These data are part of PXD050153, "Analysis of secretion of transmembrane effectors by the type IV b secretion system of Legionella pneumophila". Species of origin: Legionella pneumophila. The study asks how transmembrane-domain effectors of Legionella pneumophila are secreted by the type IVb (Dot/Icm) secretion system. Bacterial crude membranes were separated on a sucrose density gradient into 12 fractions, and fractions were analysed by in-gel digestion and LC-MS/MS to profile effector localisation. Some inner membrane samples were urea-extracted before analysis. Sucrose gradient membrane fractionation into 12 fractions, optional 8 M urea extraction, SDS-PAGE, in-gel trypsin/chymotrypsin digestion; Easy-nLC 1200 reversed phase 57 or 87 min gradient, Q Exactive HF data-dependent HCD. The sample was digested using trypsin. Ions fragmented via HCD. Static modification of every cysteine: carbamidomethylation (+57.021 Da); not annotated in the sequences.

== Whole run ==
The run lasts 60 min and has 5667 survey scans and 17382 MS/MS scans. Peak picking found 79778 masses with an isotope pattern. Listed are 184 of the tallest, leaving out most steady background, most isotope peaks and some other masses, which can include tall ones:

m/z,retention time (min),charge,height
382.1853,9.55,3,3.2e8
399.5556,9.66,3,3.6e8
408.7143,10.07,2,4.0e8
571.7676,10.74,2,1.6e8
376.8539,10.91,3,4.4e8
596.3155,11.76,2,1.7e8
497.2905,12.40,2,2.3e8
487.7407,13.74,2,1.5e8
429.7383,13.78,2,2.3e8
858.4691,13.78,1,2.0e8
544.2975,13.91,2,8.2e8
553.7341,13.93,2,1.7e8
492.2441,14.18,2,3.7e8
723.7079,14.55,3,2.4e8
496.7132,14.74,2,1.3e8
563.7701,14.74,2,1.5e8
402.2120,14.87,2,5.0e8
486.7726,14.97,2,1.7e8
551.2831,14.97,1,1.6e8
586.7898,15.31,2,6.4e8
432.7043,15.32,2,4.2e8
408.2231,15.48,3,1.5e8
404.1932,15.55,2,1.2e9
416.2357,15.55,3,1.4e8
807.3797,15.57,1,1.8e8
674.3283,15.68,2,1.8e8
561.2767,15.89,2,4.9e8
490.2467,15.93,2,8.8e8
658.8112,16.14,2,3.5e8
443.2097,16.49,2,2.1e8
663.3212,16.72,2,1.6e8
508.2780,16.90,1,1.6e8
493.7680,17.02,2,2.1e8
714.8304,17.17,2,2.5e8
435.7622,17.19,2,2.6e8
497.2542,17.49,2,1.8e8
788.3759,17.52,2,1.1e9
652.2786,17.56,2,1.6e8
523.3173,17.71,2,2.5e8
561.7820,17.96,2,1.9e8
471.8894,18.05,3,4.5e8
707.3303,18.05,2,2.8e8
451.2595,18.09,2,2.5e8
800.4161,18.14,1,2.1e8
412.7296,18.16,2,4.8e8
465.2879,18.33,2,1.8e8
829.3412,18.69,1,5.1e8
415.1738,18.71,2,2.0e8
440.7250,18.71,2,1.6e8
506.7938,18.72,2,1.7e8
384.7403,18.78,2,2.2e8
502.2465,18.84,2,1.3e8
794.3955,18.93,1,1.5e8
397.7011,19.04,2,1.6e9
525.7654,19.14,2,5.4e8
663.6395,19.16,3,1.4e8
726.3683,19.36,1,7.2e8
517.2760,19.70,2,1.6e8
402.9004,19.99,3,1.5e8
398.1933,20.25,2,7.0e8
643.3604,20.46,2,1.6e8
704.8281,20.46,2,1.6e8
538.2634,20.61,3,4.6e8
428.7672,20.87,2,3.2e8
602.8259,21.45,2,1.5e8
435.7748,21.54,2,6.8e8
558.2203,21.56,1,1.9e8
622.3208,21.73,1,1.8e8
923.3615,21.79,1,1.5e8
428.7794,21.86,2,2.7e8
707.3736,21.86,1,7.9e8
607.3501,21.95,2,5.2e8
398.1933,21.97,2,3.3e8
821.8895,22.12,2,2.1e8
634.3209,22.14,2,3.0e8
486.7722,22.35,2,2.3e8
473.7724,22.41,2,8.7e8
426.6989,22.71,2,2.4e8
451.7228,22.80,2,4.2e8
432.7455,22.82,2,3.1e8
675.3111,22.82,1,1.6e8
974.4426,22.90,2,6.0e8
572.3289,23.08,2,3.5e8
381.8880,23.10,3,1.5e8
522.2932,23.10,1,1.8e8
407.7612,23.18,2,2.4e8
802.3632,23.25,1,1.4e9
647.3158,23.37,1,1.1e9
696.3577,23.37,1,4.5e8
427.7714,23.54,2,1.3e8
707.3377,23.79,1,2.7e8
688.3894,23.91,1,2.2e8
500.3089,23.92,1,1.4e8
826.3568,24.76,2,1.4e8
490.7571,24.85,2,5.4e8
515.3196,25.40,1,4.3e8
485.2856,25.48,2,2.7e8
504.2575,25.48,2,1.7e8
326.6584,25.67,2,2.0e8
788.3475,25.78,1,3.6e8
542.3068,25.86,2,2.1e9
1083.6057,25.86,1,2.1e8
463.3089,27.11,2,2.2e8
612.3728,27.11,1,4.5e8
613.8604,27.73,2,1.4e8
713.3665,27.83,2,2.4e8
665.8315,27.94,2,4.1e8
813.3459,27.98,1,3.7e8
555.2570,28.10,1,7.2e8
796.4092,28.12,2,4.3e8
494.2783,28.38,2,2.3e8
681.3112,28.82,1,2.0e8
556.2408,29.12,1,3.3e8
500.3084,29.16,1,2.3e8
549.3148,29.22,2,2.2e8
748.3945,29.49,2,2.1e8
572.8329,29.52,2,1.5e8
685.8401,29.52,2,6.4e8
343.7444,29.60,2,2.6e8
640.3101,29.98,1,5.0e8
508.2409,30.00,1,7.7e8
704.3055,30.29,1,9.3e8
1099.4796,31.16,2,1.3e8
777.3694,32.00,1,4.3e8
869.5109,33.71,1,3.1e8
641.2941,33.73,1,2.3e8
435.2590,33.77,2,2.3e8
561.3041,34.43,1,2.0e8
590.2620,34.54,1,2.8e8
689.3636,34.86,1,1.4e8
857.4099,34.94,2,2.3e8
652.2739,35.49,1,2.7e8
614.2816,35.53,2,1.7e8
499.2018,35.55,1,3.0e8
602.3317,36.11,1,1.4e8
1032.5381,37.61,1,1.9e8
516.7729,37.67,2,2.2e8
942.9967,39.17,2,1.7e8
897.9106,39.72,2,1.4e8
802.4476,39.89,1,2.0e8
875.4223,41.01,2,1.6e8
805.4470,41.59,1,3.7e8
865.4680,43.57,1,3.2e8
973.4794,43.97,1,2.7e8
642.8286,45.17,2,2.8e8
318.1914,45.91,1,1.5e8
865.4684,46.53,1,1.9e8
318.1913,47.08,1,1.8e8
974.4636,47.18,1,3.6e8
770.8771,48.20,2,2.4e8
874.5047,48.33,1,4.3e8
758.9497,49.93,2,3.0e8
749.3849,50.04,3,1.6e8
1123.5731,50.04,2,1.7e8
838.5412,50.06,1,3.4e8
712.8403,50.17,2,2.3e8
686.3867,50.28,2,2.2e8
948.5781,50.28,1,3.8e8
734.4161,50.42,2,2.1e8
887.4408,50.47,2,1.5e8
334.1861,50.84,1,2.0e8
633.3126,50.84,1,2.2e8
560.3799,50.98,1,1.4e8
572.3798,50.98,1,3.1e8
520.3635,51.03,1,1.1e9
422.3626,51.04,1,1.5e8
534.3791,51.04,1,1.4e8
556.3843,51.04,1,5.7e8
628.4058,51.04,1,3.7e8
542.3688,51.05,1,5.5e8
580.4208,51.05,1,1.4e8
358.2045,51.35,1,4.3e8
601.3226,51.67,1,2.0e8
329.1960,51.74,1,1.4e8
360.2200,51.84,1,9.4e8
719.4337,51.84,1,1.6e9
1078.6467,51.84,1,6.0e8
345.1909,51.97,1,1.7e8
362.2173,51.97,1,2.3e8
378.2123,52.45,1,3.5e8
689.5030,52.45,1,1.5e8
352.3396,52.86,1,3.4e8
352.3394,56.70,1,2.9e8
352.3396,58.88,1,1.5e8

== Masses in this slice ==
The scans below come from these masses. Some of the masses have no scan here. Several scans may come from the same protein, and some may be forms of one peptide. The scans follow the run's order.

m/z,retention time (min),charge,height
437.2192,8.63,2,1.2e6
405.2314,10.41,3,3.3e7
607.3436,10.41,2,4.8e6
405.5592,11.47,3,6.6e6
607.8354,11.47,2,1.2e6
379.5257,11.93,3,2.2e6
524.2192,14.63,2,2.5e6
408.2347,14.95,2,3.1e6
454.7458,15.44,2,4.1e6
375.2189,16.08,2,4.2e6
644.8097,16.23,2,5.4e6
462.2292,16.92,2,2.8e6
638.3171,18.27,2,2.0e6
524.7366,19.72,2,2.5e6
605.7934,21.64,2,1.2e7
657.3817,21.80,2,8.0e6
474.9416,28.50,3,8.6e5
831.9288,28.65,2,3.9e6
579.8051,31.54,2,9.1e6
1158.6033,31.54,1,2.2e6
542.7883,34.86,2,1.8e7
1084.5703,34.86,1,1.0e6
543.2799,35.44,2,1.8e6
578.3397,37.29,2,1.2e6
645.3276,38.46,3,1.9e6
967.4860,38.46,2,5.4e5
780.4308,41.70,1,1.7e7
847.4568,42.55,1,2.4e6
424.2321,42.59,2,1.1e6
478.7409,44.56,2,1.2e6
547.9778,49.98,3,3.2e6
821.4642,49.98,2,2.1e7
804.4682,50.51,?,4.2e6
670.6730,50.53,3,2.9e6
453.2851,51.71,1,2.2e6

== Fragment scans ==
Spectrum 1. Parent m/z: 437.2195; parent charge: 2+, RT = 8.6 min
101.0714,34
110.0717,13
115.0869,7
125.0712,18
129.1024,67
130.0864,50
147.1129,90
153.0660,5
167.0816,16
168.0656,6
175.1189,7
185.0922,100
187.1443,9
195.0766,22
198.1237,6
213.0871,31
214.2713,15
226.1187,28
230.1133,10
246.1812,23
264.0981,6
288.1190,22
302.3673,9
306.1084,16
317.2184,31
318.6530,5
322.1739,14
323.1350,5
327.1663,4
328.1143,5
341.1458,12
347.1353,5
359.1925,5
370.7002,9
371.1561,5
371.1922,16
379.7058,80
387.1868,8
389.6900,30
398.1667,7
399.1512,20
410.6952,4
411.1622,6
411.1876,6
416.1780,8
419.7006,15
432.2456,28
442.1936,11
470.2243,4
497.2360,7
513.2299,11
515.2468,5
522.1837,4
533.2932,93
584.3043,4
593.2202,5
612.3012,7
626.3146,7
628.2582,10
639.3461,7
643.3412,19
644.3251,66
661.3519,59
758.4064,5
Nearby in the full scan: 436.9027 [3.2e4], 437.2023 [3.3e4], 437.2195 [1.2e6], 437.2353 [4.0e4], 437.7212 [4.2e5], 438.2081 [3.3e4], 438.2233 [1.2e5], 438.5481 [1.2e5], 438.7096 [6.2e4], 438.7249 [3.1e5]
First choice: DPQTDAVK (confidence 99%)
Source protein: Protein HflC (hflC, A0A2S6FBK2)
Fragment matches:
mz,ion
185.0922,a2
533.2932,y5
147.1129,y1
379.7058,y7(2+)
129.1024,y1-18
644.3251,y6-17
661.3519,y6
130.0864,y1-17
101.0714,Imm-Q
317.2184,y3
213.0871,b2
226.1187,PQ internal
432.2456,y4
246.1812,y2
195.0766,b2-18
288.1190,TDA internal
643.3412,y6-18
371.1922,y7-17(2+)
322.1739,y6-18(2+)
341.1458,b3
513.2299,PQTDA internal
442.1936,b4
628.2582,b6
230.1133,QT internal
370.7002,y7-18(2+)
387.1868,TDAV internal
416.1780,QTDA internal
612.3012,PQTDAV internal
198.1237,PQ-28 internal
758.4064,y7
323.1350,b3-18
327.1663,PQT internal

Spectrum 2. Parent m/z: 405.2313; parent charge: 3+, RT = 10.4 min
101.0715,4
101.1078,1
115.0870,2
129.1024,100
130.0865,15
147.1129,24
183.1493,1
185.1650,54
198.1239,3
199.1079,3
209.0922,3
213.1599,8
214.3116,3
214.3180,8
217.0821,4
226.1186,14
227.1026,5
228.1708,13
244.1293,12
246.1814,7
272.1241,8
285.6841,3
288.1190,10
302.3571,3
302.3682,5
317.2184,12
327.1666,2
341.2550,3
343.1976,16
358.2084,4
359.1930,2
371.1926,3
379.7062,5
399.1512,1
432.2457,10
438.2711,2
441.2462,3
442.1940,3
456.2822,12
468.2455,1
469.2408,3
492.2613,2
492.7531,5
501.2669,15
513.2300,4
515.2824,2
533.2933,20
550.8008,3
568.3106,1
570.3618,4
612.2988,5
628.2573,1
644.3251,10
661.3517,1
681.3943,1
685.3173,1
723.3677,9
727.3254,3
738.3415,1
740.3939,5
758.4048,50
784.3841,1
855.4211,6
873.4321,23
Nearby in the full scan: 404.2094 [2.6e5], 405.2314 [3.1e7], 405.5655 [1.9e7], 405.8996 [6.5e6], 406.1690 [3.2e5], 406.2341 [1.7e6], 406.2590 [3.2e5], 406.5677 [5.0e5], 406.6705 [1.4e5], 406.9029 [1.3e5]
Relative to scan 1, the neutral mass is about 340.25 Da heavier. Shared peaks include that scan's y1, y2, y3, y4, y5, y6, y7 and y7(2+). Moved by the same mass: that scan's b3 to 681.3943 (b6 here).
First choice: LVKDPQTDAVK (confidence 99%)
Source protein: Protein HflC (hflC, A0A2S6FBK2)
Fragment matches:
mz,ion
129.1024,y1-18
185.1650,a2
758.4048,y7
147.1129,y1
873.4321,y8
533.2933,y5
343.1976,VKD internal
501.2669,y9(2+)
130.0865,y1-17
226.1186,PQ internal
228.1708,y2-18
244.1293,KD internal
456.2822,b4
317.2184,y3
432.2457,y4
644.3251,y6-17
288.1190,TDA internal
213.1599,b2
246.1814,y2
855.4211,y8-18
492.7531,y9-17(2+)
612.2988,PQTDAV internal
740.3939,y7-18
379.7062,y7(2+)
217.0821,TD internal
513.2300,PQTDA internal
101.0715,Imm-Q
550.8008,y10(2+)
442.1940,DPQT internal
469.2408,KDPQ internal
371.1926,y7-17(2+)
341.2550,b3
198.1239,PQ-28 internal
438.2711,b4-18
515.2824,y5-18
492.2613,y9-18(2+)
327.1666,PQT internal
661.3517,y6
101.1078,Imm-K
681.3943,b6

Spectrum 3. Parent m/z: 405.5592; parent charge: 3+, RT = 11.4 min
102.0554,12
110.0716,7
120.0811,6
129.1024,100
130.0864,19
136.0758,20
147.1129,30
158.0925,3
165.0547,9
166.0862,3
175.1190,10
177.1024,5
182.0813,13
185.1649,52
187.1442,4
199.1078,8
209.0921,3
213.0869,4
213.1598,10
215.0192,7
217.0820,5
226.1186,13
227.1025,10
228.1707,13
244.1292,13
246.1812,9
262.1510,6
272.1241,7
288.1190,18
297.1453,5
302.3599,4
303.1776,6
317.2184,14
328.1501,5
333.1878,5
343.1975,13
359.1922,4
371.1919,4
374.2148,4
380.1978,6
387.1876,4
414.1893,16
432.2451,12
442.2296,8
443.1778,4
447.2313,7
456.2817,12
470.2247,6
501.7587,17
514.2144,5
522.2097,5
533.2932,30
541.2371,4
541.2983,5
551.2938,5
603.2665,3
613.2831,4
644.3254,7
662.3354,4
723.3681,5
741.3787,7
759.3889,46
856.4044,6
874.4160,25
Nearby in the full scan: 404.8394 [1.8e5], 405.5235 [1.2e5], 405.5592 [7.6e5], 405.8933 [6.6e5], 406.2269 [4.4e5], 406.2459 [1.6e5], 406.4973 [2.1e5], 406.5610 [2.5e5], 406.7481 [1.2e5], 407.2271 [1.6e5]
Relative to scan 2, this peptide measures about 0.98 Da heavier. The peaks in common include that scan's b2, b4, y1, y2, y3, y4 and y5. Shifted by that mass, divided by the ion's charge: that scan's y6 to 662.3354, y7 to 759.3889, y7(2+) to 380.1978, y8 to 874.4160, y9(2+) to 501.7587.
First choice: LVKDPQ(+0.98)TDAVK (confidence 99%)
Source protein: Protein HflC (hflC, A0A2S6FBK2)
Fragment matches:
mz,ion
129.1024,y1-18
185.1649,a2
759.3889,y7
533.2932,y5
147.1129,y1
874.4160,y8
130.0864,y1-17
288.1190,TDA internal
501.7587,y9(2+)
317.2184,y3
343.1975,VKD internal
228.1707,y2-18
244.1292,KD internal
456.2817,b4
432.2451,y4
213.1598,b2
227.1025,PQ(+0.98) internal
246.1812,y2
199.1078,PQ(+0.98)-28 internal
644.3254,y6-18
741.3787,y7-18
380.1978,y7(2+)
470.2247,KDPQ(+0.98) internal
856.4044,y8-18
217.0820,TD internal
551.2938,y10(2+)
328.1501,PQ(+0.98)T internal
514.2144,PQ(+0.98)TDA internal
371.1919,y7-18(2+)
213.0869,DP internal
662.3354,y6
613.2831,PQ(+0.98)TDAV internal
387.1876,TDAV internal
443.1778,DPQ(+0.98)T internal

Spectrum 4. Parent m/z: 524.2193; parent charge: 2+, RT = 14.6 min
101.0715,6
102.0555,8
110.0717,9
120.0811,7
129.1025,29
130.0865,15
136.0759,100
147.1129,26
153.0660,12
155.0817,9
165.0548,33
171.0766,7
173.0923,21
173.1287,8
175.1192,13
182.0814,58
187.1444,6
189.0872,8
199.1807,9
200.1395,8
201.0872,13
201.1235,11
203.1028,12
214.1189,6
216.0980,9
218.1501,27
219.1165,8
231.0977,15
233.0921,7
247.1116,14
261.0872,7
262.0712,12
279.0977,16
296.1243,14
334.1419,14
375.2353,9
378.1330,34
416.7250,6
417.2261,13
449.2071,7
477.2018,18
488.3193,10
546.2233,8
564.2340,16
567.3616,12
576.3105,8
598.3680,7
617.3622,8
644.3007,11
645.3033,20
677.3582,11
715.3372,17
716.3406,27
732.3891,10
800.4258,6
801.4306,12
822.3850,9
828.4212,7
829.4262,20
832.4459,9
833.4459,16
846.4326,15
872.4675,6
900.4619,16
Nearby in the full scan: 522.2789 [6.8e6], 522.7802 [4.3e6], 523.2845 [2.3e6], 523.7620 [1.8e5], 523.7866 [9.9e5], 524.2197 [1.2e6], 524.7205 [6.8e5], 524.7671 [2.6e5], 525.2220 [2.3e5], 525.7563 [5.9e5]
First choice: TEM(+15.99)VSSTNY (confidence 99%)
Source protein: ATP synthase subunit a (atpB, A0AAN5TAZ0)
Fragment matches:
mz,ion
136.0759,Imm-Y
182.0814,y1
378.1330,b3
477.2018,b4
279.0977,y2-17
564.2340,b5
231.0977,b2
296.1243,y2
334.1419,M(+15.99)VS internal
203.1028,a2
102.0555,Imm-E
546.2233,b5-18
449.2071,a4

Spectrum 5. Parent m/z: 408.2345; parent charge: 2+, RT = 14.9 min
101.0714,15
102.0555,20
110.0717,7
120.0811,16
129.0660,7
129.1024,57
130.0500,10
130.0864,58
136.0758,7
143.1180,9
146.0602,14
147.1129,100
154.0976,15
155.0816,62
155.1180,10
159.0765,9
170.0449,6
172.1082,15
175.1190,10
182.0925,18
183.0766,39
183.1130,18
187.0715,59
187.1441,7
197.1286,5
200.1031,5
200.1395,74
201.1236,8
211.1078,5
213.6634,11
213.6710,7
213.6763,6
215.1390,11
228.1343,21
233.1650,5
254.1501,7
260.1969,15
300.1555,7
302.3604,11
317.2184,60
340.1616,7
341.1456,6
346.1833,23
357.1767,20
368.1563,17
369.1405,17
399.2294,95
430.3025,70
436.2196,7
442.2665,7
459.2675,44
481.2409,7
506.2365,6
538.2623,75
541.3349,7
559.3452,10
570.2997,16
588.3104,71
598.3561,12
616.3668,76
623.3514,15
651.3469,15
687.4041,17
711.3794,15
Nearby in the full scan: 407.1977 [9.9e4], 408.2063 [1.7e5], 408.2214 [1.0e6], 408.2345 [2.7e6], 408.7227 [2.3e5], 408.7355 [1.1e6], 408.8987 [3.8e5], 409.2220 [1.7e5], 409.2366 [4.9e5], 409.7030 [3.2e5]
First choice: QAGELGIK (confidence 99%)
Source protein: Protein HflC (hflC, A0A2S6FBK2)
Fragment matches:
mz,ion
147.1129,y1
399.2294,precursor-18(2+)
616.3668,y6
538.2623,b6-18
430.3025,y4
317.2184,y3
187.0715,GE internal
130.0864,y1-17
129.1024,y1-18
183.0766,b2-17
102.0555,Imm-E
182.0925,b2-18
369.1405,b4-17
368.1563,b4-18
687.4041,y7
260.1969,y2
172.1082,a2
101.0714,a1
651.3469,b7-18
598.3561,y6-18
559.3452,y5
159.0765,GE-28 internal
541.3349,y5-18
300.1555,GEL internal
481.2409,b5-18
129.0660,AG internal
200.1031,b2
Probably mixed in: NLEIGNR, charge 2, m/z 408.22; its peaks: y1 175.1190, b2 228.1343, y3 346.1833, b3 357.1767, y4 459.2675, y5 588.3104

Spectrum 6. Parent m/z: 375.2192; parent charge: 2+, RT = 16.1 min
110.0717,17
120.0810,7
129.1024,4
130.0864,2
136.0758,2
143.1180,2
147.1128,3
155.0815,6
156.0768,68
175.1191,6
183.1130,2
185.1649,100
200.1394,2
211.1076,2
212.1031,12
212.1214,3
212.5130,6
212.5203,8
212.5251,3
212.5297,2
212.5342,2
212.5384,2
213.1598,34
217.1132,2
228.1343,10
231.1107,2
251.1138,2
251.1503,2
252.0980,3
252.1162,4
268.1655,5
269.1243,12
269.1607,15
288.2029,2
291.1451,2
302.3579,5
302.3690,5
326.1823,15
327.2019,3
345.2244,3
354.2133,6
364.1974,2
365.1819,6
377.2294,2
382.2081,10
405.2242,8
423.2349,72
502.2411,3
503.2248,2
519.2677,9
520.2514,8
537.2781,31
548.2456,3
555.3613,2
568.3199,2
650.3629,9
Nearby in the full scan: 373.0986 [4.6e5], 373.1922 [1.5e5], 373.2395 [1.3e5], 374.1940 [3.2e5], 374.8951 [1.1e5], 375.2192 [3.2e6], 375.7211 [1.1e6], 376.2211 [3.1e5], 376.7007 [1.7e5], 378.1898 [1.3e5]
First choice: VLNPGLH (confidence 99%)
Source protein: Protein HflC (hflC, A0A2S6FBK2)
Fragment matches:
mz,ion
185.1649,a2
423.2349,y4
156.0768,y1
213.1598,b2
537.2781,y5
110.0717,Imm-H
326.1823,y3
269.1607,y2
212.1031,NP internal
269.1243,NPG internal
382.2081,LNPG internal
228.1343,LN internal
650.3629,y6
520.2514,y5-17
405.2242,y4-18
155.0815,PG internal
268.1655,PGL internal
212.1214,y4(2+)
327.2019,b3
251.1503,y2-18
200.1394,LN-28 internal

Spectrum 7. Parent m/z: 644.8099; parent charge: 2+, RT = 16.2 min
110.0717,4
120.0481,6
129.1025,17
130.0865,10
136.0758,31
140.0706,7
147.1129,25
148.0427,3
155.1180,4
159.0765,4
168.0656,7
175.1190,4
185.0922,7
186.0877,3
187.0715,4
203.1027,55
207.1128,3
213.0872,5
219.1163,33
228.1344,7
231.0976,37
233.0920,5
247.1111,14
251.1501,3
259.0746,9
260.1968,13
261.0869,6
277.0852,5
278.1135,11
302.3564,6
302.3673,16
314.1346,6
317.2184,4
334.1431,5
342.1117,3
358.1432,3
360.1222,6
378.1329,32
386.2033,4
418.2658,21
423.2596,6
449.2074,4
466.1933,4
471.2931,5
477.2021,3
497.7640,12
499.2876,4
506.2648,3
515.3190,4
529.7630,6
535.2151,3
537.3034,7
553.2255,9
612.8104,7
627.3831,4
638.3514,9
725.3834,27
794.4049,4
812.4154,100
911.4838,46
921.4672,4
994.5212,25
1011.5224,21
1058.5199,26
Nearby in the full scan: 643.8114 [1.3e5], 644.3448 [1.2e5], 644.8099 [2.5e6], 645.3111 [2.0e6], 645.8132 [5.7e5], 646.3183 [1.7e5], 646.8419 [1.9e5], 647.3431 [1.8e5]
Against scan 4, this peptide measures about 241.18 Da heavier. Shared peaks include that scan's b2, b3 and b4. Shifted by that mass: that scan's y1 to 423.2596 (y3 here), y2 to 537.3034 (y4 here).
First choice: TEM(+15.99)VSSTNYIK (confidence 99%)
Source protein: ATP synthase subunit a (atpB, A0AAN5TAZ0)
Fragment matches:
mz,ion
812.4154,y7
203.1027,a2
911.4838,y8
231.0976,b2
219.1163,M(+15.99)V-28 internal
378.1329,b3
136.0758,Imm-Y
725.3834,y6
1058.5199,y9
994.5212,y9-64
147.1129,y1
129.1025,y1-18
247.1111,M(+15.99)V internal
260.1968,y2
497.7640,y9-64(2+)
278.1135,NY internal
130.0865,y1-17
638.3514,y5
259.0746,EM(+15.99)-18 internal
537.3034,y4
612.8104,precursor-64(2+)
314.1346,b3-64
360.1222,b3-18
423.2596,y3
529.7630,y9(2+)
213.0872,b2-18
334.1431,M(+15.99)VS internal
277.0852,EM(+15.99) internal
466.1933,STNY internal
449.2074,a4
794.4049,y7-18
477.2021,b4

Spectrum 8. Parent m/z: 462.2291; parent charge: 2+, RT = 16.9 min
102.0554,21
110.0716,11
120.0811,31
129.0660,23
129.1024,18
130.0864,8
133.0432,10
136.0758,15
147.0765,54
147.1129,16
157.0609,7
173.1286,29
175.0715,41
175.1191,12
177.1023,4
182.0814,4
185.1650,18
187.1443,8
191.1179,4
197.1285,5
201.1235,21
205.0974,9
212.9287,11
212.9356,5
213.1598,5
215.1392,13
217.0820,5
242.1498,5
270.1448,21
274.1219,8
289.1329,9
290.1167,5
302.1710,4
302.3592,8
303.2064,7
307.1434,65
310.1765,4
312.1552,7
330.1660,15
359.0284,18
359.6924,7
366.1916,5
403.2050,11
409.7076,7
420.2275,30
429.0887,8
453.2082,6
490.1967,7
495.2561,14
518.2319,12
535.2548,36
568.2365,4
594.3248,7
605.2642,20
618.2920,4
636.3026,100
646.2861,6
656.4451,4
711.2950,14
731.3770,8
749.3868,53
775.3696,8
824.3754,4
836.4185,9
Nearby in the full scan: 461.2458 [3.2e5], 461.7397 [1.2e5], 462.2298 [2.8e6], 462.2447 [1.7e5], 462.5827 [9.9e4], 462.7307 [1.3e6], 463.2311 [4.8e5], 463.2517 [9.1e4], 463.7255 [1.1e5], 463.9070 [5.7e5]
First choice: SSLTDICK (confidence 99%)
Source protein: Spore coat protein (C3928_04555, A0A2S6F1L8)
Fragment matches:
mz,ion
636.3026,y5
307.1434,y2
147.0765,a2
749.3868,y6
175.0715,b2
535.2548,y4
420.2275,y3
173.1286,SL-28 internal
270.1448,b3-18
201.1235,SL internal
129.1024,y1-18
147.1129,y1
330.1660,LTD internal
215.1392,LT internal
518.2319,y4-17
403.2050,y3-17
133.0432,Imm-C(cam)
836.4185,y7
289.1329,y2-18
187.1443,LT-28 internal
130.0864,y1-17
731.3770,y6-18
274.1219,IC internal
409.7076,y7-18(2+)
490.1967,TDIC internal
312.1552,LTD-18 internal
157.0609,b2-18
290.1167,y2-17
366.1916,y6-18(2+)
197.1285,LT-18 internal
217.0820,TD internal
302.1710,SLT internal
618.2920,y5-18

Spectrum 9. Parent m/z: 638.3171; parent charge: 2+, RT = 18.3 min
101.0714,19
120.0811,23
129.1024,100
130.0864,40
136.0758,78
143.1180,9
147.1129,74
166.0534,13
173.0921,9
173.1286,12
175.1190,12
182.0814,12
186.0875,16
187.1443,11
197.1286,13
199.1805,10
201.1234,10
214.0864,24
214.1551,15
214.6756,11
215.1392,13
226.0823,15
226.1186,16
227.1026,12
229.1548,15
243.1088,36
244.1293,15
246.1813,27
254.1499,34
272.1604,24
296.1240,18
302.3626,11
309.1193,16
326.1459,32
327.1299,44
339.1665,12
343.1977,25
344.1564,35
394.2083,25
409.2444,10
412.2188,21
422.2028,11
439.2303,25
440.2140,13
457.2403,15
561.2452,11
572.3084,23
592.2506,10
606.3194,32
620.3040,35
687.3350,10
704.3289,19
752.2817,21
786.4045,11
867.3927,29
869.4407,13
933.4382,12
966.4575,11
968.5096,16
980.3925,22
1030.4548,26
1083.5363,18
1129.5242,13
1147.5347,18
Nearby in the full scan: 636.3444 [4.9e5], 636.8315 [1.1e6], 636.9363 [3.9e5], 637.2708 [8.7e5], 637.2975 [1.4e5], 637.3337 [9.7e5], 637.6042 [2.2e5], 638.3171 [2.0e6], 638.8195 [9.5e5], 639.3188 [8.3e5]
First choice: KDVM(+15.99)VDYYVK (confidence 99%)
Source protein: Protein HflC (hflC, A0A2S6FBK2)
Fragment matches:
mz,ion
129.1024,y1-18
136.0758,Imm-Y
147.1129,y1
130.0864,y1-17
344.1564,b6-17(2+)
606.3194,precursor-64(2+)
867.3927,b7
246.1813,y2
1030.4548,b8
343.1977,b3
572.3084,y4
704.3289,b6
1083.5363,y9-64
1147.5347,y9
226.1186,b2-18
968.5096,y8-64
229.1548,y2-17
244.1293,b2
869.4407,y7-64
1129.5242,b9
227.1026,b2-17
933.4382,y7
966.4575,b8-64
786.4045,y6
687.3350,y5
409.2444,y3

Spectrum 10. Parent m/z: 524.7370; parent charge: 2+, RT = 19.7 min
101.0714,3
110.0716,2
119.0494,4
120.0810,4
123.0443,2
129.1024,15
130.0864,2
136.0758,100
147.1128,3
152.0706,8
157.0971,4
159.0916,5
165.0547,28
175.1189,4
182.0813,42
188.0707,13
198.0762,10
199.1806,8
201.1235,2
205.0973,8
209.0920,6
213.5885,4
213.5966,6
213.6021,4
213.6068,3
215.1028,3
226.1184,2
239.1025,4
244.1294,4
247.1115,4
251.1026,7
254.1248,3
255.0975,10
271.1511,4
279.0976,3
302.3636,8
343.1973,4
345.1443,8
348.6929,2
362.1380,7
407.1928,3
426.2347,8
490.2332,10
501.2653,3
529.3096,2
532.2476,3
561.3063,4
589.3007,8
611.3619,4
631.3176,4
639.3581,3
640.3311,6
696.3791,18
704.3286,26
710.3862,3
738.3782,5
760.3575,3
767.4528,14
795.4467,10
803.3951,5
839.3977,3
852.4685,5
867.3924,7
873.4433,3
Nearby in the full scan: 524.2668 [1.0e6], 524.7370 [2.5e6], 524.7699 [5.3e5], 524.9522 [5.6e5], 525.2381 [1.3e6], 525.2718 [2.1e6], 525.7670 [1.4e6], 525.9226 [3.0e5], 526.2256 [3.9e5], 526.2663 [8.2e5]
Compared with scan 9, this peptide measures about 227.16 Da lighter. Shared peaks include that scan's b2, b3, b6 and b7. Shifted by that mass: that scan's y3 to 182.0813 (y1 here), y4 to 345.1443 (y2 here).
First choice: KDVM(+15.99)VDYY (confidence 99%)
Source protein: Protein HflC (hflC, A0A2S6FBK2)
Fragment matches:
mz,ion
136.0758,Imm-Y
182.0813,y1
704.3286,b6
490.2332,b4
589.3007,b5
426.2347,b4-64
345.1443,y2
362.1380,DVM(+15.99) internal
867.3924,b7
251.1026,DY-28 internal
640.3311,b6-64
803.3951,b7-64
247.1115,VM(+15.99) internal
561.3063,a5
343.1973,b3
244.1294,b2
839.3977,a7
215.1028,DV internal
279.0976,DY internal
226.1184,b2-18

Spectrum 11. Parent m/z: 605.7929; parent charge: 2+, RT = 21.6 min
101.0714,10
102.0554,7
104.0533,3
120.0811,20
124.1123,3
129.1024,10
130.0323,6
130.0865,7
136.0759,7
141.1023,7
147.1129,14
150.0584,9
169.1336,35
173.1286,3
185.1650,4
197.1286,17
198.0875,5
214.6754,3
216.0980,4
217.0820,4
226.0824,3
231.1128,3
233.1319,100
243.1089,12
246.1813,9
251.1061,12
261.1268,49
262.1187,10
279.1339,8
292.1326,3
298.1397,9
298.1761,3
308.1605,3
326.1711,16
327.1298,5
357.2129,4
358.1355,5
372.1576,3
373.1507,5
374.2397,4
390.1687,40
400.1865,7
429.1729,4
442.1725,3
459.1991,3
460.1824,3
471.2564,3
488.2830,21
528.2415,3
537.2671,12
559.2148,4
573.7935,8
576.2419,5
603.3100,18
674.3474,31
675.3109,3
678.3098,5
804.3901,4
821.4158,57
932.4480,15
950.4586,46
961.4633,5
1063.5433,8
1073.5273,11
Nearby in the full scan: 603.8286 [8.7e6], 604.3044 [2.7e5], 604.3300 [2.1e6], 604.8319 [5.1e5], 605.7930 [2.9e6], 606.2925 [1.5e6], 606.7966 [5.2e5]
First choice: M(+15.99)LEFADNQVK (confidence 99%)
Source protein: ATP synthase subunit a (atpB, A0AAN5TAZ0)
Fragment matches:
mz,ion
233.1319,a2
821.4158,y7
261.1268,b2
950.4586,y8
390.1687,b3
674.3474,y6
488.2830,y4
120.0811,Imm-F
603.3100,y5
197.1286,b2-64
326.1711,b3-64
932.4480,y8-18
147.1129,y1
243.1089,NQ internal
129.1024,y1-18
101.0714,Imm-Q
246.1813,y2
1063.5433,y9
573.7935,precursor-64(2+)
102.0554,Imm-E
130.0865,y1-17
358.1355,DNQ internal
374.2397,y3
429.1729,ADNQ internal
357.2129,y3-17
804.3901,y7-17
372.1576,b3-18
104.0533,Imm-M
471.2564,y4-17

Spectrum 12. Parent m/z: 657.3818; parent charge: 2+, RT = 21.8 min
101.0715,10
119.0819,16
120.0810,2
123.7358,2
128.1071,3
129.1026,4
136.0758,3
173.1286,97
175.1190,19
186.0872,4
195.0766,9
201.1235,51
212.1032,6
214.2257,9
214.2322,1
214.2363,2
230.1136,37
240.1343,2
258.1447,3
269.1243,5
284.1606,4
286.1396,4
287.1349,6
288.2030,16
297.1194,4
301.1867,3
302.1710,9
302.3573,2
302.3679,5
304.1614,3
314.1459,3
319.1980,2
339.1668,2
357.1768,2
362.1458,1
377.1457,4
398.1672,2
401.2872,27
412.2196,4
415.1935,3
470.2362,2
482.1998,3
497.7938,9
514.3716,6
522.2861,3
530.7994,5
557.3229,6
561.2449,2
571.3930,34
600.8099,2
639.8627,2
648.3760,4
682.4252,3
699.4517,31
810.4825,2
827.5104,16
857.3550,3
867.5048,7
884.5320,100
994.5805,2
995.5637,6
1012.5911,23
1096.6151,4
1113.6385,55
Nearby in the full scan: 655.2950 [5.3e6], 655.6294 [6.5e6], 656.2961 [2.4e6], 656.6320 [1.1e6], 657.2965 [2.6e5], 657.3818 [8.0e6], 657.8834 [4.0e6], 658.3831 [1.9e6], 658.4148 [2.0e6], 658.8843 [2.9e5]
First choice: TVTQGQQGIILR (confidence 99%)
Source protein: Protein HflC (hflC, A0A2S6FBK2)
Fragment matches:
mz,ion
884.5320,y8
173.1286,a2
1113.6385,y10
201.1235,b2
230.1136,TQ internal
571.3930,y5
699.4517,y6
401.2872,y3
1012.5911,y9
175.1190,y1
288.2030,y2
827.5104,y7
101.0715,Imm-Q
302.1710,b3
867.5048,y8-17
557.3229,y10(2+)
287.1349,TQG internal
995.5637,y9-17
514.3716,y4
212.1032,TQ-18 internal
269.1243,TQG-18 internal
648.3760,precursor-18(2+)
186.0872,QG internal
284.1606,b3-18
412.2196,b4-18
1096.6151,y10-17
415.1935,TQGQ internal
682.4252,y6-17
314.1459,QGQ internal
810.4825,y7-17

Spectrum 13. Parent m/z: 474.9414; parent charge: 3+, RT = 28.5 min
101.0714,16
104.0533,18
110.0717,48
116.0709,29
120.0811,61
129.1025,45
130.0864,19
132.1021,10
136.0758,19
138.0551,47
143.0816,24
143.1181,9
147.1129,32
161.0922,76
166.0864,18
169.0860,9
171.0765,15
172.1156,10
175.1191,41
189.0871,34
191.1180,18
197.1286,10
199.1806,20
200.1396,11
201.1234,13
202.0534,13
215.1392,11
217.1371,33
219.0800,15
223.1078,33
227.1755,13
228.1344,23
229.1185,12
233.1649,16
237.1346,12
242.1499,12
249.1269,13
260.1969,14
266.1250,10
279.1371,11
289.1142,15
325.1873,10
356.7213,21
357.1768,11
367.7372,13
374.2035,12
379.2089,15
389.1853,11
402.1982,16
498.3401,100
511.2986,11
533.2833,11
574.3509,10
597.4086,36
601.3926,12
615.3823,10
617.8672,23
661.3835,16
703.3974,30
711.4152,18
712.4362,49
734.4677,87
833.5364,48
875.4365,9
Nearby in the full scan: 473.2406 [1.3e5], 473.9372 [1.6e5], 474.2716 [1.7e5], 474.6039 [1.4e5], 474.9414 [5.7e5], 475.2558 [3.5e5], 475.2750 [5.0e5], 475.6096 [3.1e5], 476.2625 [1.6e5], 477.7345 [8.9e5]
First choice: TSSSNIVHVPLIR (confidence 99%)
Source protein: Spore coat protein (C3928_04555, A0A2S6F1L8)
Fragment matches:
mz,ion
498.3401,y4
734.4677,y6
161.0922,a2
833.5364,y7
110.0717,Imm-H
175.1191,y1
597.4086,y5
189.0871,b2
617.8672,y11(2+)
402.1982,SSNI internal
661.3835,y12(2+)
171.0765,b2-18
289.1142,SSN internal
367.7372,y6(2+)
574.3509,y10(2+)

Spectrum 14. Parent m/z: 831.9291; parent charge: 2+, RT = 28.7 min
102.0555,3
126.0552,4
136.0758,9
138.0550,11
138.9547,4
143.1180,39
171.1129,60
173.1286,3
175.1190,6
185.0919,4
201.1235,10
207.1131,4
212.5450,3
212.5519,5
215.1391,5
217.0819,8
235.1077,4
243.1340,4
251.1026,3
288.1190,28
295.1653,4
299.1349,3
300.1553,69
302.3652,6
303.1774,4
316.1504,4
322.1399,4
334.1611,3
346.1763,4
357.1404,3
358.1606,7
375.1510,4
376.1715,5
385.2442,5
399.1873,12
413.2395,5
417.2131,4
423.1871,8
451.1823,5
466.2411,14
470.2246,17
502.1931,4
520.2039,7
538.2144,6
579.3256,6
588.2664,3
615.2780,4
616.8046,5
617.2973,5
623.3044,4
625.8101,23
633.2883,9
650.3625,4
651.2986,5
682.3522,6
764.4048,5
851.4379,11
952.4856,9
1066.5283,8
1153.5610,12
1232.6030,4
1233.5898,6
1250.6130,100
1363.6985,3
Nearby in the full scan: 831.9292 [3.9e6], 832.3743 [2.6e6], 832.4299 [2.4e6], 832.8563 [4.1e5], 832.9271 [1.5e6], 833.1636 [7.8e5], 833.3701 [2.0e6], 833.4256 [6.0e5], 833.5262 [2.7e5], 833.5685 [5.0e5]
First choice: GIELPSNTSNAIYQR (confidence 99%)
Source protein: Protein HflC (hflC, A0A2S6FBK2)
Fragment matches:
mz,ion
1250.6130,y11
300.1553,b3
171.1129,b2
143.1180,a2
625.8101,y11(2+)
466.2411,y3
1153.5610,y10
851.4379,y7
952.4856,y8
136.0758,Imm-Y
1066.5283,y9
682.3522,y12(2+)
579.3256,y4
175.1190,y1
1233.5898,y11-17
413.2395,b4
764.4048,y6
617.2973,y11-17(2+)
385.2442,a4
215.1391,IE-28 internal
616.8046,y11-18(2+)
417.2131,y7-18(2+)
243.1340,IE internal
303.1774,y2
1232.6030,y11-18
185.0919,PS internal
650.3625,y5
102.0555,Imm-E
1363.6985,y12
299.1349,PSN internal

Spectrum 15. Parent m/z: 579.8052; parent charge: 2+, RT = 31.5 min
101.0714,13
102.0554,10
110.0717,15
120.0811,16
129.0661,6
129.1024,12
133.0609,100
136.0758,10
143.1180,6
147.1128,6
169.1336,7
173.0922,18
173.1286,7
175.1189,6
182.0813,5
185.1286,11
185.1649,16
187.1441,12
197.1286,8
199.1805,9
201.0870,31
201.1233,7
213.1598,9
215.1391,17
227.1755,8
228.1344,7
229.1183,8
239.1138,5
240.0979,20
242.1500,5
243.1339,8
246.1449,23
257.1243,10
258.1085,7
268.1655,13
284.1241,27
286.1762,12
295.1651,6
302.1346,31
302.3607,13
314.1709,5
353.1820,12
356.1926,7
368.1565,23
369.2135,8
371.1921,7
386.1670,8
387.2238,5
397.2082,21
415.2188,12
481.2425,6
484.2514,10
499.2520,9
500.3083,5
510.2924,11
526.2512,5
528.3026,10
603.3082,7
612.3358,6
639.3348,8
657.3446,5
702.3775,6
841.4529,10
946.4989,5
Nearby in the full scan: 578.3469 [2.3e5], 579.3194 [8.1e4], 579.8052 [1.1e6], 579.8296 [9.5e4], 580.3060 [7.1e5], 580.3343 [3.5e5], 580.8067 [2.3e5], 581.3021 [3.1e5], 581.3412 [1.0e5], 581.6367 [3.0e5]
First choice: AETLLEQQLN (confidence 99%)
Source protein: Protein HflC (hflC, A0A2S6FBK2)
Fragment matches:
mz,ion
133.0609,y1
201.0870,b2
302.1346,b3
284.1241,b3-18
246.1449,y2
368.1565,EQQ-18 internal
397.2082,b4-18
173.0922,a2
101.0714,Imm-Q
415.2188,b4
353.1820,LEQ-18 internal
510.2924,b5-18
528.3026,b5
484.2514,y4-18
102.0554,Imm-E
499.2520,LEQQ internal
229.1183,y2-17
639.3348,b6-18
386.1670,EQQ internal
356.1926,y3-18
371.1921,LEQ internal
228.1344,y2-18
657.3446,b6
500.3083,a5
387.2238,a4

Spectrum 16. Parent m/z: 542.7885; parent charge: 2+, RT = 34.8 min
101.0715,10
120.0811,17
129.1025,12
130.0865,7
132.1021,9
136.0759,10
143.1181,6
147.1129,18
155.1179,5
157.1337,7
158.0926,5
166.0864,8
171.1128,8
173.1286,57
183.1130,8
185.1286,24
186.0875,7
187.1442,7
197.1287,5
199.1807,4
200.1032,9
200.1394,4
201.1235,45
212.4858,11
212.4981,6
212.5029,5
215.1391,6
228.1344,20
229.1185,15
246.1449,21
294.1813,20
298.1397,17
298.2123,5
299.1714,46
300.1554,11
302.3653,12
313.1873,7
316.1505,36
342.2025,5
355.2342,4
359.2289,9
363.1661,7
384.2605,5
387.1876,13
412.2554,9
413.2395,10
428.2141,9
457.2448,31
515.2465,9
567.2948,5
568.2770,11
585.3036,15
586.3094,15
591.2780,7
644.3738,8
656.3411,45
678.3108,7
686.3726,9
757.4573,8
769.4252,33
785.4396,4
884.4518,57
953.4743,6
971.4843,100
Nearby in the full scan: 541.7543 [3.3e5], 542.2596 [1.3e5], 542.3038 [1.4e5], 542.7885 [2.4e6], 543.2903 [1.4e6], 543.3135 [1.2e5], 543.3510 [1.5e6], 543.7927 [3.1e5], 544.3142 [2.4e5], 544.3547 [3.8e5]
First choice: ISDLAQYFK (confidence 99%)
Source protein: Protein HflC (hflC, A0A2S6FBK2)
Fragment matches:
mz,ion
971.4843,y8
884.4518,y7
173.1286,a2
656.3411,y5
201.1235,b2
316.1505,b3
769.4252,y6
457.2448,y3
185.1286,LA internal
294.1813,y2
147.1129,y1
120.0811,Imm-F
298.1397,b3-18
229.1185,DL internal
585.3036,y4
387.1876,SDLA internal
129.1025,y1-18
568.2770,y4-17
300.1554,DLA internal
101.0715,Imm-Q
136.0759,Imm-Y
428.2141,DLAQ internal
200.1032,AQ internal
183.1130,b2-18
313.1873,LAQ internal
157.1337,LA-28 internal
363.1661,AQY internal
130.0865,y1-17
953.4743,y8-18
567.2948,y4-18

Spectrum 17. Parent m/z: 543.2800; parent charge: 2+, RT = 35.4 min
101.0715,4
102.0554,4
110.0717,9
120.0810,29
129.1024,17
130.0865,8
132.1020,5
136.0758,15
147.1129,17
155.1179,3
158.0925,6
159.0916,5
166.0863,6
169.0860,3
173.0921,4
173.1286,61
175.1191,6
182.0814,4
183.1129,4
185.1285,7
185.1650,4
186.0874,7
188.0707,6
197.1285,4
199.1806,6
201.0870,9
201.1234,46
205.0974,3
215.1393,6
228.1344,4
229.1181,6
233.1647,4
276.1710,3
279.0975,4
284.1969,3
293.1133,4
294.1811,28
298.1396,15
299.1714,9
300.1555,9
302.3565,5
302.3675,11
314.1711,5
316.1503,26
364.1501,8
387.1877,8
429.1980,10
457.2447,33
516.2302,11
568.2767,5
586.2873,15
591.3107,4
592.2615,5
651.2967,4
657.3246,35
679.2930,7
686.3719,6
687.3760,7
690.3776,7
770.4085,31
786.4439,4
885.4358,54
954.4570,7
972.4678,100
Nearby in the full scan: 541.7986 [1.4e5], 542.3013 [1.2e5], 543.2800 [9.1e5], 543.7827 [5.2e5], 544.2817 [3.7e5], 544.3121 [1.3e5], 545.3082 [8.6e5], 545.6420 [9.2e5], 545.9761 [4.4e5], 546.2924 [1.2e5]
Relative to scan 16, the neutral mass is about 0.98 Da heavier. Shared peaks include that scan's b2, b3, y1, y2 and y3. Moved by the same mass: that scan's y4 to 586.2873, y5 to 657.3246, y6 to 770.4085, y7 to 885.4358, y8 to 972.4678.
First choice: ISDLAQ(+0.98)YFK (confidence 99%)
Source protein: Protein HflC (hflC, A0A2S6FBK2)
Fragment matches:
mz,ion
972.4678,y8
173.1286,a2
885.4358,y7
201.1234,b2
657.3246,y5
457.2447,y3
770.4085,y6
120.0810,Imm-F
294.1811,y2
316.1503,b3
147.1129,y1
129.1024,y1-18
136.0758,Imm-Y
586.2873,y4
298.1396,b3-18
429.1980,DLAQ(+0.98) internal
201.0870,AQ(+0.98) internal
300.1555,DLA internal
364.1501,AQ(+0.98)Y internal
130.0865,y1-17
387.1877,SDLA internal
185.1285,LA internal
954.4570,y8-18
229.1181,DL internal
568.2767,y4-18
314.1711,LAQ(+0.98) internal
293.1133,Q(+0.98)Y internal
183.1129,b2-18
173.0921,AQ(+0.98)-28 internal
276.1710,y2-18

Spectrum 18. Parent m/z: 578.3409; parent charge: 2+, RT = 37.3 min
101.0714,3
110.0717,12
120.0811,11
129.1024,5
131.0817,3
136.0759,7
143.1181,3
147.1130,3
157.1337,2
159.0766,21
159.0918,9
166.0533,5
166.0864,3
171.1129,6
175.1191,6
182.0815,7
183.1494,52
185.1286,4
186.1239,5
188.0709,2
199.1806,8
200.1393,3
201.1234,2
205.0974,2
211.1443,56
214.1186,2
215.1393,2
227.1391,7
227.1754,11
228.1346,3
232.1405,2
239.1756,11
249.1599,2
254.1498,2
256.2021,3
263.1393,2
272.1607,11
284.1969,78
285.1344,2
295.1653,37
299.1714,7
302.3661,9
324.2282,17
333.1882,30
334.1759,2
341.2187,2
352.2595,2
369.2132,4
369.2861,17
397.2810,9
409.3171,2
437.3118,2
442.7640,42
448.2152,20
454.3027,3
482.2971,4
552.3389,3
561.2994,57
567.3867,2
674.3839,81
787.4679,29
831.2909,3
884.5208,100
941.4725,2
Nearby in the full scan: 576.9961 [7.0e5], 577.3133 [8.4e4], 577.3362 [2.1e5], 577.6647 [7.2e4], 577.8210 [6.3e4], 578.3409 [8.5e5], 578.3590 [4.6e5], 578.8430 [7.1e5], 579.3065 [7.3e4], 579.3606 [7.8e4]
First choice: TGLPLIIDTGR (confidence 99%)
Source protein: Spore coat protein (C3928_04555, A0A2S6F1L8)
Fragment matches:
mz,ion
884.5208,y8
674.3839,y6
561.2994,y5
211.1443,LP internal
183.1494,LP-28 internal
442.7640,y8(2+)
333.1882,y3
787.4679,y7
159.0766,b2
448.2152,y4
324.2282,LPL internal
272.1607,b3
227.1754,LI internal
199.1806,LI-28 internal
171.1129,GL internal
175.1191,y1
482.2971,b5
369.2132,b4
552.3389,PLIID internal
131.0817,a2
454.3027,a5
143.1181,GL-28 internal
437.3118,LPLI internal
254.1498,b3-18
232.1405,y2
341.2187,a4

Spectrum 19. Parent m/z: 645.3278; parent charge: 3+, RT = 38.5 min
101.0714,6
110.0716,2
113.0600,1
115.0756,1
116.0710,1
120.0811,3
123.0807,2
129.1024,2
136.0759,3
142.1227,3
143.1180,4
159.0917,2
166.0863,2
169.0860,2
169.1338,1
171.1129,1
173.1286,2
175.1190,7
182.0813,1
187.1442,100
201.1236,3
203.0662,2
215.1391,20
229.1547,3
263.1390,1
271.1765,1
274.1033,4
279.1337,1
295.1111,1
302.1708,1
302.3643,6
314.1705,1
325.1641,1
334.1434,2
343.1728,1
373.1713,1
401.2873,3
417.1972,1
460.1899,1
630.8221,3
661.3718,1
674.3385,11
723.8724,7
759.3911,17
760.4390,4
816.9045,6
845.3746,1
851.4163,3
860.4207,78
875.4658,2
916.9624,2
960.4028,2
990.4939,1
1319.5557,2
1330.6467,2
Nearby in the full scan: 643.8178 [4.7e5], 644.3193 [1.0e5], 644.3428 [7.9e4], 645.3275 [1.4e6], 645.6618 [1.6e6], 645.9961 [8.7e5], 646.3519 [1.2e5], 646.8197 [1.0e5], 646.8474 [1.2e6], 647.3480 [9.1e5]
First choice: TISDAVSGGRDDVMEILR (confidence 99%)
Source protein: Protein HflC (hflC, A0A2S6FBK2)
Fragment matches:
mz,ion
187.1442,a2
860.4207,y16(2+)
215.1391,b2
759.3911,y14(2+)
674.3385,b7
723.8724,y13(2+)
175.1190,y1
816.9045,y15(2+)
143.1180,AV-28 internal
760.4390,y6
274.1033,SDA internal
851.4163,y16-18(2+)
201.1236,IS internal
630.8221,y11(2+)
401.2873,y3
916.9624,y17(2+)
173.1286,IS-28 internal
1330.6467,y12-17
203.0662,SD internal
875.4658,y7
302.1708,b3
271.1765,y2-17
661.3718,y5
171.1129,AV internal
990.4939,y8
417.1972,b4
373.1713,SDAV internal

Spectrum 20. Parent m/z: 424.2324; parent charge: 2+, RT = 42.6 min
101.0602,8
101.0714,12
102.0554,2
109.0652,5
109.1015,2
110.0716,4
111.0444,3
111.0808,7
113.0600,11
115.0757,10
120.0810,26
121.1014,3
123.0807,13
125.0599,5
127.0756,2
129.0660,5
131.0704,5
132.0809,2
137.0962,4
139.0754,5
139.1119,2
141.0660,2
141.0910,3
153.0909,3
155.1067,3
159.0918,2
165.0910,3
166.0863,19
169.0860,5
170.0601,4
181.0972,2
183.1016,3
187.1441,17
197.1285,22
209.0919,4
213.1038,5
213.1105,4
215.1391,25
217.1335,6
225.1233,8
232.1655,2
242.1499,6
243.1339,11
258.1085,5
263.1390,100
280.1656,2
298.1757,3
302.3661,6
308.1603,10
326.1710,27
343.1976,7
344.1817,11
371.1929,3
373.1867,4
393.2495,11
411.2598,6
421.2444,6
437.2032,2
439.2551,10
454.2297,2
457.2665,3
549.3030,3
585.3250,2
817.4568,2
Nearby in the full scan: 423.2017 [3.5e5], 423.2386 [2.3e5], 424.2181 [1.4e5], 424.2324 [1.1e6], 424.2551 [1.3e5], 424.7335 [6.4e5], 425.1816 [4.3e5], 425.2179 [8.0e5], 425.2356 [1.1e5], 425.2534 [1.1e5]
First choice: ELTLQPF (confidence 95%)
Source protein: ATP synthase subunit a (atpB, A0AAN5TAZ0)
Fragment matches:
mz,ion
263.1390,y2
326.1710,b3-18
120.0810,Imm-F
215.1391,a2
166.0863,y1
101.0714,Imm-Q
344.1817,b3
243.1339,b2
439.2551,b4-18
225.1233,b2-18
343.1976,TLQ internal
242.1499,LQ internal
373.1867,y3-18
457.2665,b4
102.0554,a1
585.3250,b5

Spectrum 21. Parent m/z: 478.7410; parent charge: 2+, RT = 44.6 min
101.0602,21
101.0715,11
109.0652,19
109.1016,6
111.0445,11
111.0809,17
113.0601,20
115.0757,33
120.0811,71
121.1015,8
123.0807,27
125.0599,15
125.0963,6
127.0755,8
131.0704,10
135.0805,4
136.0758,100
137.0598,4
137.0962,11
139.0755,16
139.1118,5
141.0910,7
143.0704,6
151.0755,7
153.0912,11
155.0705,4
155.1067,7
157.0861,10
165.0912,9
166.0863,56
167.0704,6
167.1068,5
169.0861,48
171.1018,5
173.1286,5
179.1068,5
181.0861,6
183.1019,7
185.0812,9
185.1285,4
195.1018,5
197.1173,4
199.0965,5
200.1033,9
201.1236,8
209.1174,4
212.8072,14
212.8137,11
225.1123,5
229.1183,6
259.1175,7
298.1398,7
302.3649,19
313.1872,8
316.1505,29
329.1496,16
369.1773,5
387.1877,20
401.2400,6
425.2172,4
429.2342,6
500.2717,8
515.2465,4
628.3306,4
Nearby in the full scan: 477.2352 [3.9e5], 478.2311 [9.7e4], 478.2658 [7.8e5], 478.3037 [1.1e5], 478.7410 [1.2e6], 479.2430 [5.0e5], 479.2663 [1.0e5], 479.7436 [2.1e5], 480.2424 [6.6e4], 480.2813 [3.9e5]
Relative to scan 16, the neutral mass is about 128.10 Da lighter. Shared peaks include scan 16's b2 and b3. Moved by the same mass: scan 16's y2 to 166.0863 (y1 here), y3 to 329.1496 (y2 here).
First choice: ISDLAQYF (confidence 98%)
Source protein: Protein HflC (hflC, A0A2S6FBK2)
Fragment matches:
mz,ion
136.0758,Imm-Y
120.0811,Imm-F
166.0863,y1
316.1505,b3
387.1877,SDLA internal
329.1496,y2
101.0715,Imm-Q
313.1872,LAQ internal
201.1236,b2
500.2717,b5
298.1398,b3-18
429.2342,b4
401.2400,a4
173.1286,a2
628.3306,b6

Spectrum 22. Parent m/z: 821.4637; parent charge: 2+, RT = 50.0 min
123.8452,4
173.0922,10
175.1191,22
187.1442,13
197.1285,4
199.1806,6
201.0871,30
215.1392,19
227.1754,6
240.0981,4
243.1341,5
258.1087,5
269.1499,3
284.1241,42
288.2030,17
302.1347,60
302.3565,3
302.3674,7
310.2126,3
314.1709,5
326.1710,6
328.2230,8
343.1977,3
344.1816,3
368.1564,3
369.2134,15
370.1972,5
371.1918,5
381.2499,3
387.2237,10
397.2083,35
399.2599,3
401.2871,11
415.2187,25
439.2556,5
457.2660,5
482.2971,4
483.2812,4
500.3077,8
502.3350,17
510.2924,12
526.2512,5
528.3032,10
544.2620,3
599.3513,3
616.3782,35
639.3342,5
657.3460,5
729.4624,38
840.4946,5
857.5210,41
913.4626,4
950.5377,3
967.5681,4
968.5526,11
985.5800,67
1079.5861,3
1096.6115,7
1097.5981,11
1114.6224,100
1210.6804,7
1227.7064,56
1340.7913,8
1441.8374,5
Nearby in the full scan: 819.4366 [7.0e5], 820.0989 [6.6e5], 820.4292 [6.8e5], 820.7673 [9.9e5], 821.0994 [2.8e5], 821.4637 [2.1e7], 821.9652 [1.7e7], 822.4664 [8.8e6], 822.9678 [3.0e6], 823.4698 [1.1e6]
Compared with scan 15, the neutral mass is about 483.32 Da heavier. Recurring here: that scan's b2, b3, b4, b5 and b6. Shifted by that mass: that scan's y1 to 616.3782 (y5 here), y2 to 729.4624 (y6 here).
First choice: AETLLEQQLNTLLR (confidence 99%)
Source protein: Protein HflC (hflC, A0A2S6FBK2)
Fragment matches:
mz,ion
1114.6224,y9
985.5800,y8
302.1347,b3
1227.7064,y10
284.1241,b3-18
857.5210,y7
729.4624,y6
616.3782,y5
397.2083,b4-18
201.0871,b2
415.2187,b4
175.1191,y1
215.1392,TL internal
288.2030,y2
502.3350,y4
187.1442,TL-28 internal
510.2924,b5-18
968.5526,y8-17
401.2871,y3
1097.5981,y9-17
528.3032,b5
173.0922,a2
387.2237,a4
1340.7913,y11
500.3077,a5
328.2230,TLL internal
1096.6115,y9-18
1210.6804,y10-17
326.1710,ETL-18 internal
199.1806,LL-28 internal
227.1754,LL internal
639.3342,b6-18
457.2660,ETLL internal
840.4946,y7-17
657.3460,b6
371.1918,LEQ internal
1441.8374,y12
243.1341,LE internal
258.1087,EQ internal
240.0981,EQ-18 internal
197.1285,TL-18 internal
967.5681,y8-18
913.4626,b8
344.1816,ETL internal
599.3513,y5-17
310.2126,TLL-18 internal

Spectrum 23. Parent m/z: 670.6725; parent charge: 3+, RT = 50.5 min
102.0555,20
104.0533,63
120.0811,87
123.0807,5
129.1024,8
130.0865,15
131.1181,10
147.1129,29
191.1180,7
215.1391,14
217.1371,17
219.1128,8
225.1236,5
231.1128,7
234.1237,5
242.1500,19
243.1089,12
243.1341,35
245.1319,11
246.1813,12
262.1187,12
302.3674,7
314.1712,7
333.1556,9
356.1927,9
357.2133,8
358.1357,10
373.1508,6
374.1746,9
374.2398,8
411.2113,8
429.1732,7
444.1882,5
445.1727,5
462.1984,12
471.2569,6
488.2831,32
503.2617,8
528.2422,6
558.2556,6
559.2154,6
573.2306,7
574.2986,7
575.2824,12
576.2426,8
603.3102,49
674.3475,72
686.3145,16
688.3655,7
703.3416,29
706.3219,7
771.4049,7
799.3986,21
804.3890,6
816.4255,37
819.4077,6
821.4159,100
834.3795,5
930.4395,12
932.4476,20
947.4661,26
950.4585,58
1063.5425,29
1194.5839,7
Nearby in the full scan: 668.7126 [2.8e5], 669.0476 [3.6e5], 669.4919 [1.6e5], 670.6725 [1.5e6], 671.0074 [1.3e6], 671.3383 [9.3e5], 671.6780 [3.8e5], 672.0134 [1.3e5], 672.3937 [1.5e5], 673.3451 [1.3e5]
Against scan 11, the neutral mass is about 799.42 Da heavier. Recurring here: scan 11's y2, y3, y4, y5, y6, y7, y8 and y9.
First choice: LQNFAELMLEFADNQVK (confidence 99%)
Source protein: ATP synthase subunit a (atpB, A0AAN5TAZ0)
Fragment matches:
mz,ion
821.4159,y7
120.0811,Imm-F
674.3475,y6
104.0533,Imm-M
950.4585,y8
603.3102,y5
816.4255,b7
243.1341,EL internal
488.2831,y4
147.1129,y1
703.3416,b6
1063.5425,y9
947.4661,b8
799.3986,b7-17
932.4476,y8-18
102.0555,Imm-E
242.1500,b2
217.1371,LM-28 internal
686.3145,b6-17
130.0865,y1-17
215.1391,EL-28 internal
930.4395,b8-17
462.1984,NFAE internal
246.1813,y2
243.1089,QN internal
262.1187,NF internal
245.1319,LM internal
358.1357,DNQ internal
356.1927,b3
374.1746,ELM internal
333.1556,NFA internal
357.2133,y3-17
503.2617,b4
411.2113,y7(2+)
129.1024,y1-18
374.2398,y3
219.1128,FA internal
191.1180,FA-28 internal
1194.5839,y10
429.1732,ADNQ internal
574.2986,b5
314.1712,AEL internal
804.3890,y7-17
471.2569,y4-17
225.1236,b2-17
234.1237,NF-28 internal

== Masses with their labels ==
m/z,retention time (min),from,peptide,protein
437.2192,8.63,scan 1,DPQTDAVK,hflC
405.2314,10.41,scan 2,LVKDPQTDAVK,hflC
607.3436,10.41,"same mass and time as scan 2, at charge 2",LVKDPQTDAVK,hflC
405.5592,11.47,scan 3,LVKDPQ(+0.98)TDAVK,hflC
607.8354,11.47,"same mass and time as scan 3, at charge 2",LVKDPQ(+0.98)TDAVK,hflC
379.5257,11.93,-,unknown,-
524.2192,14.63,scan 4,TEM(+15.99)VSSTNY,atpB
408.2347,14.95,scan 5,QAGELGIK,hflC
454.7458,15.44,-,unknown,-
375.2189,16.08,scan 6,VLNPGLH,hflC
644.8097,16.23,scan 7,TEM(+15.99)VSSTNYIK,atpB
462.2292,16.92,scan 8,SSLTDICK,Spore coat protein (A0A2S6F1L8)
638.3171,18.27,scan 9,KDVM(+15.99)VDYYVK,hflC
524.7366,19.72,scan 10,KDVM(+15.99)VDYY,hflC
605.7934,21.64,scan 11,M(+15.99)LEFADNQVK,atpB
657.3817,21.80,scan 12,TVTQGQQGIILR,hflC
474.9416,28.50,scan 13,TSSSNIVHVPLIR,Spore coat protein (A0A2S6F1L8)
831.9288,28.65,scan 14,GIELPSNTSNAIYQR,hflC
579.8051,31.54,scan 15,AETLLEQQLN,hflC
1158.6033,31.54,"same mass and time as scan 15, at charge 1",AETLLEQQLN,hflC
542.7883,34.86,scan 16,ISDLAQYFK,hflC
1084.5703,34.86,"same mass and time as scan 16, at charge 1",ISDLAQYFK,hflC
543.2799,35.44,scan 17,ISDLAQ(+0.98)YFK,hflC
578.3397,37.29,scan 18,TGLPLIIDTGR,Spore coat protein (A0A2S6F1L8)
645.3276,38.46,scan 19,TISDAVSGGRDDVMEILR,hflC
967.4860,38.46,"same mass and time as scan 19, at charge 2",TISDAVSGGRDDVMEILR,hflC
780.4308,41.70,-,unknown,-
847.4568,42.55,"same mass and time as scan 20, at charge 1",ELTLQPF,atpB
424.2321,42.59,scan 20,ELTLQPF,atpB
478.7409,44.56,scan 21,ISDLAQYF,hflC
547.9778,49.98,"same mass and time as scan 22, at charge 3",AETLLEQQLNTLLR,hflC
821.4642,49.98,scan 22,AETLLEQQLNTLLR,hflC
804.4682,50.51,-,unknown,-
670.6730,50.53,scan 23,LQNFAELMLEFADNQVK,atpB
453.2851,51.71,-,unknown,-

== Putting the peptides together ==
- Scans 1, 2, 3, 5, 6, 9, 10, 12, 14, 15, 16, 17, 19, 21 and 22: 13 peptides of Protein HflC (hflC, A0A2S6FBK2). These scans cover residues 27-38, 42-59, 91-100, 103-111, 120-133, 140-157, 163-170 and 178-192 of its 306 residues.
- Scans 4, 7, 11, 20 and 23: 5 peptides of ATP synthase subunit a (atpB, A0AAN5TAZ0). These scans cover residues 16-26, 84-100 and 185-191 of its 292 residues.
- Scans 8, 13 and 18: 3 peptides of Spore coat protein (C3928_04555, A0A2S6F1L8). These scans cover residues 139-151 and 156-174 of its 363 residues.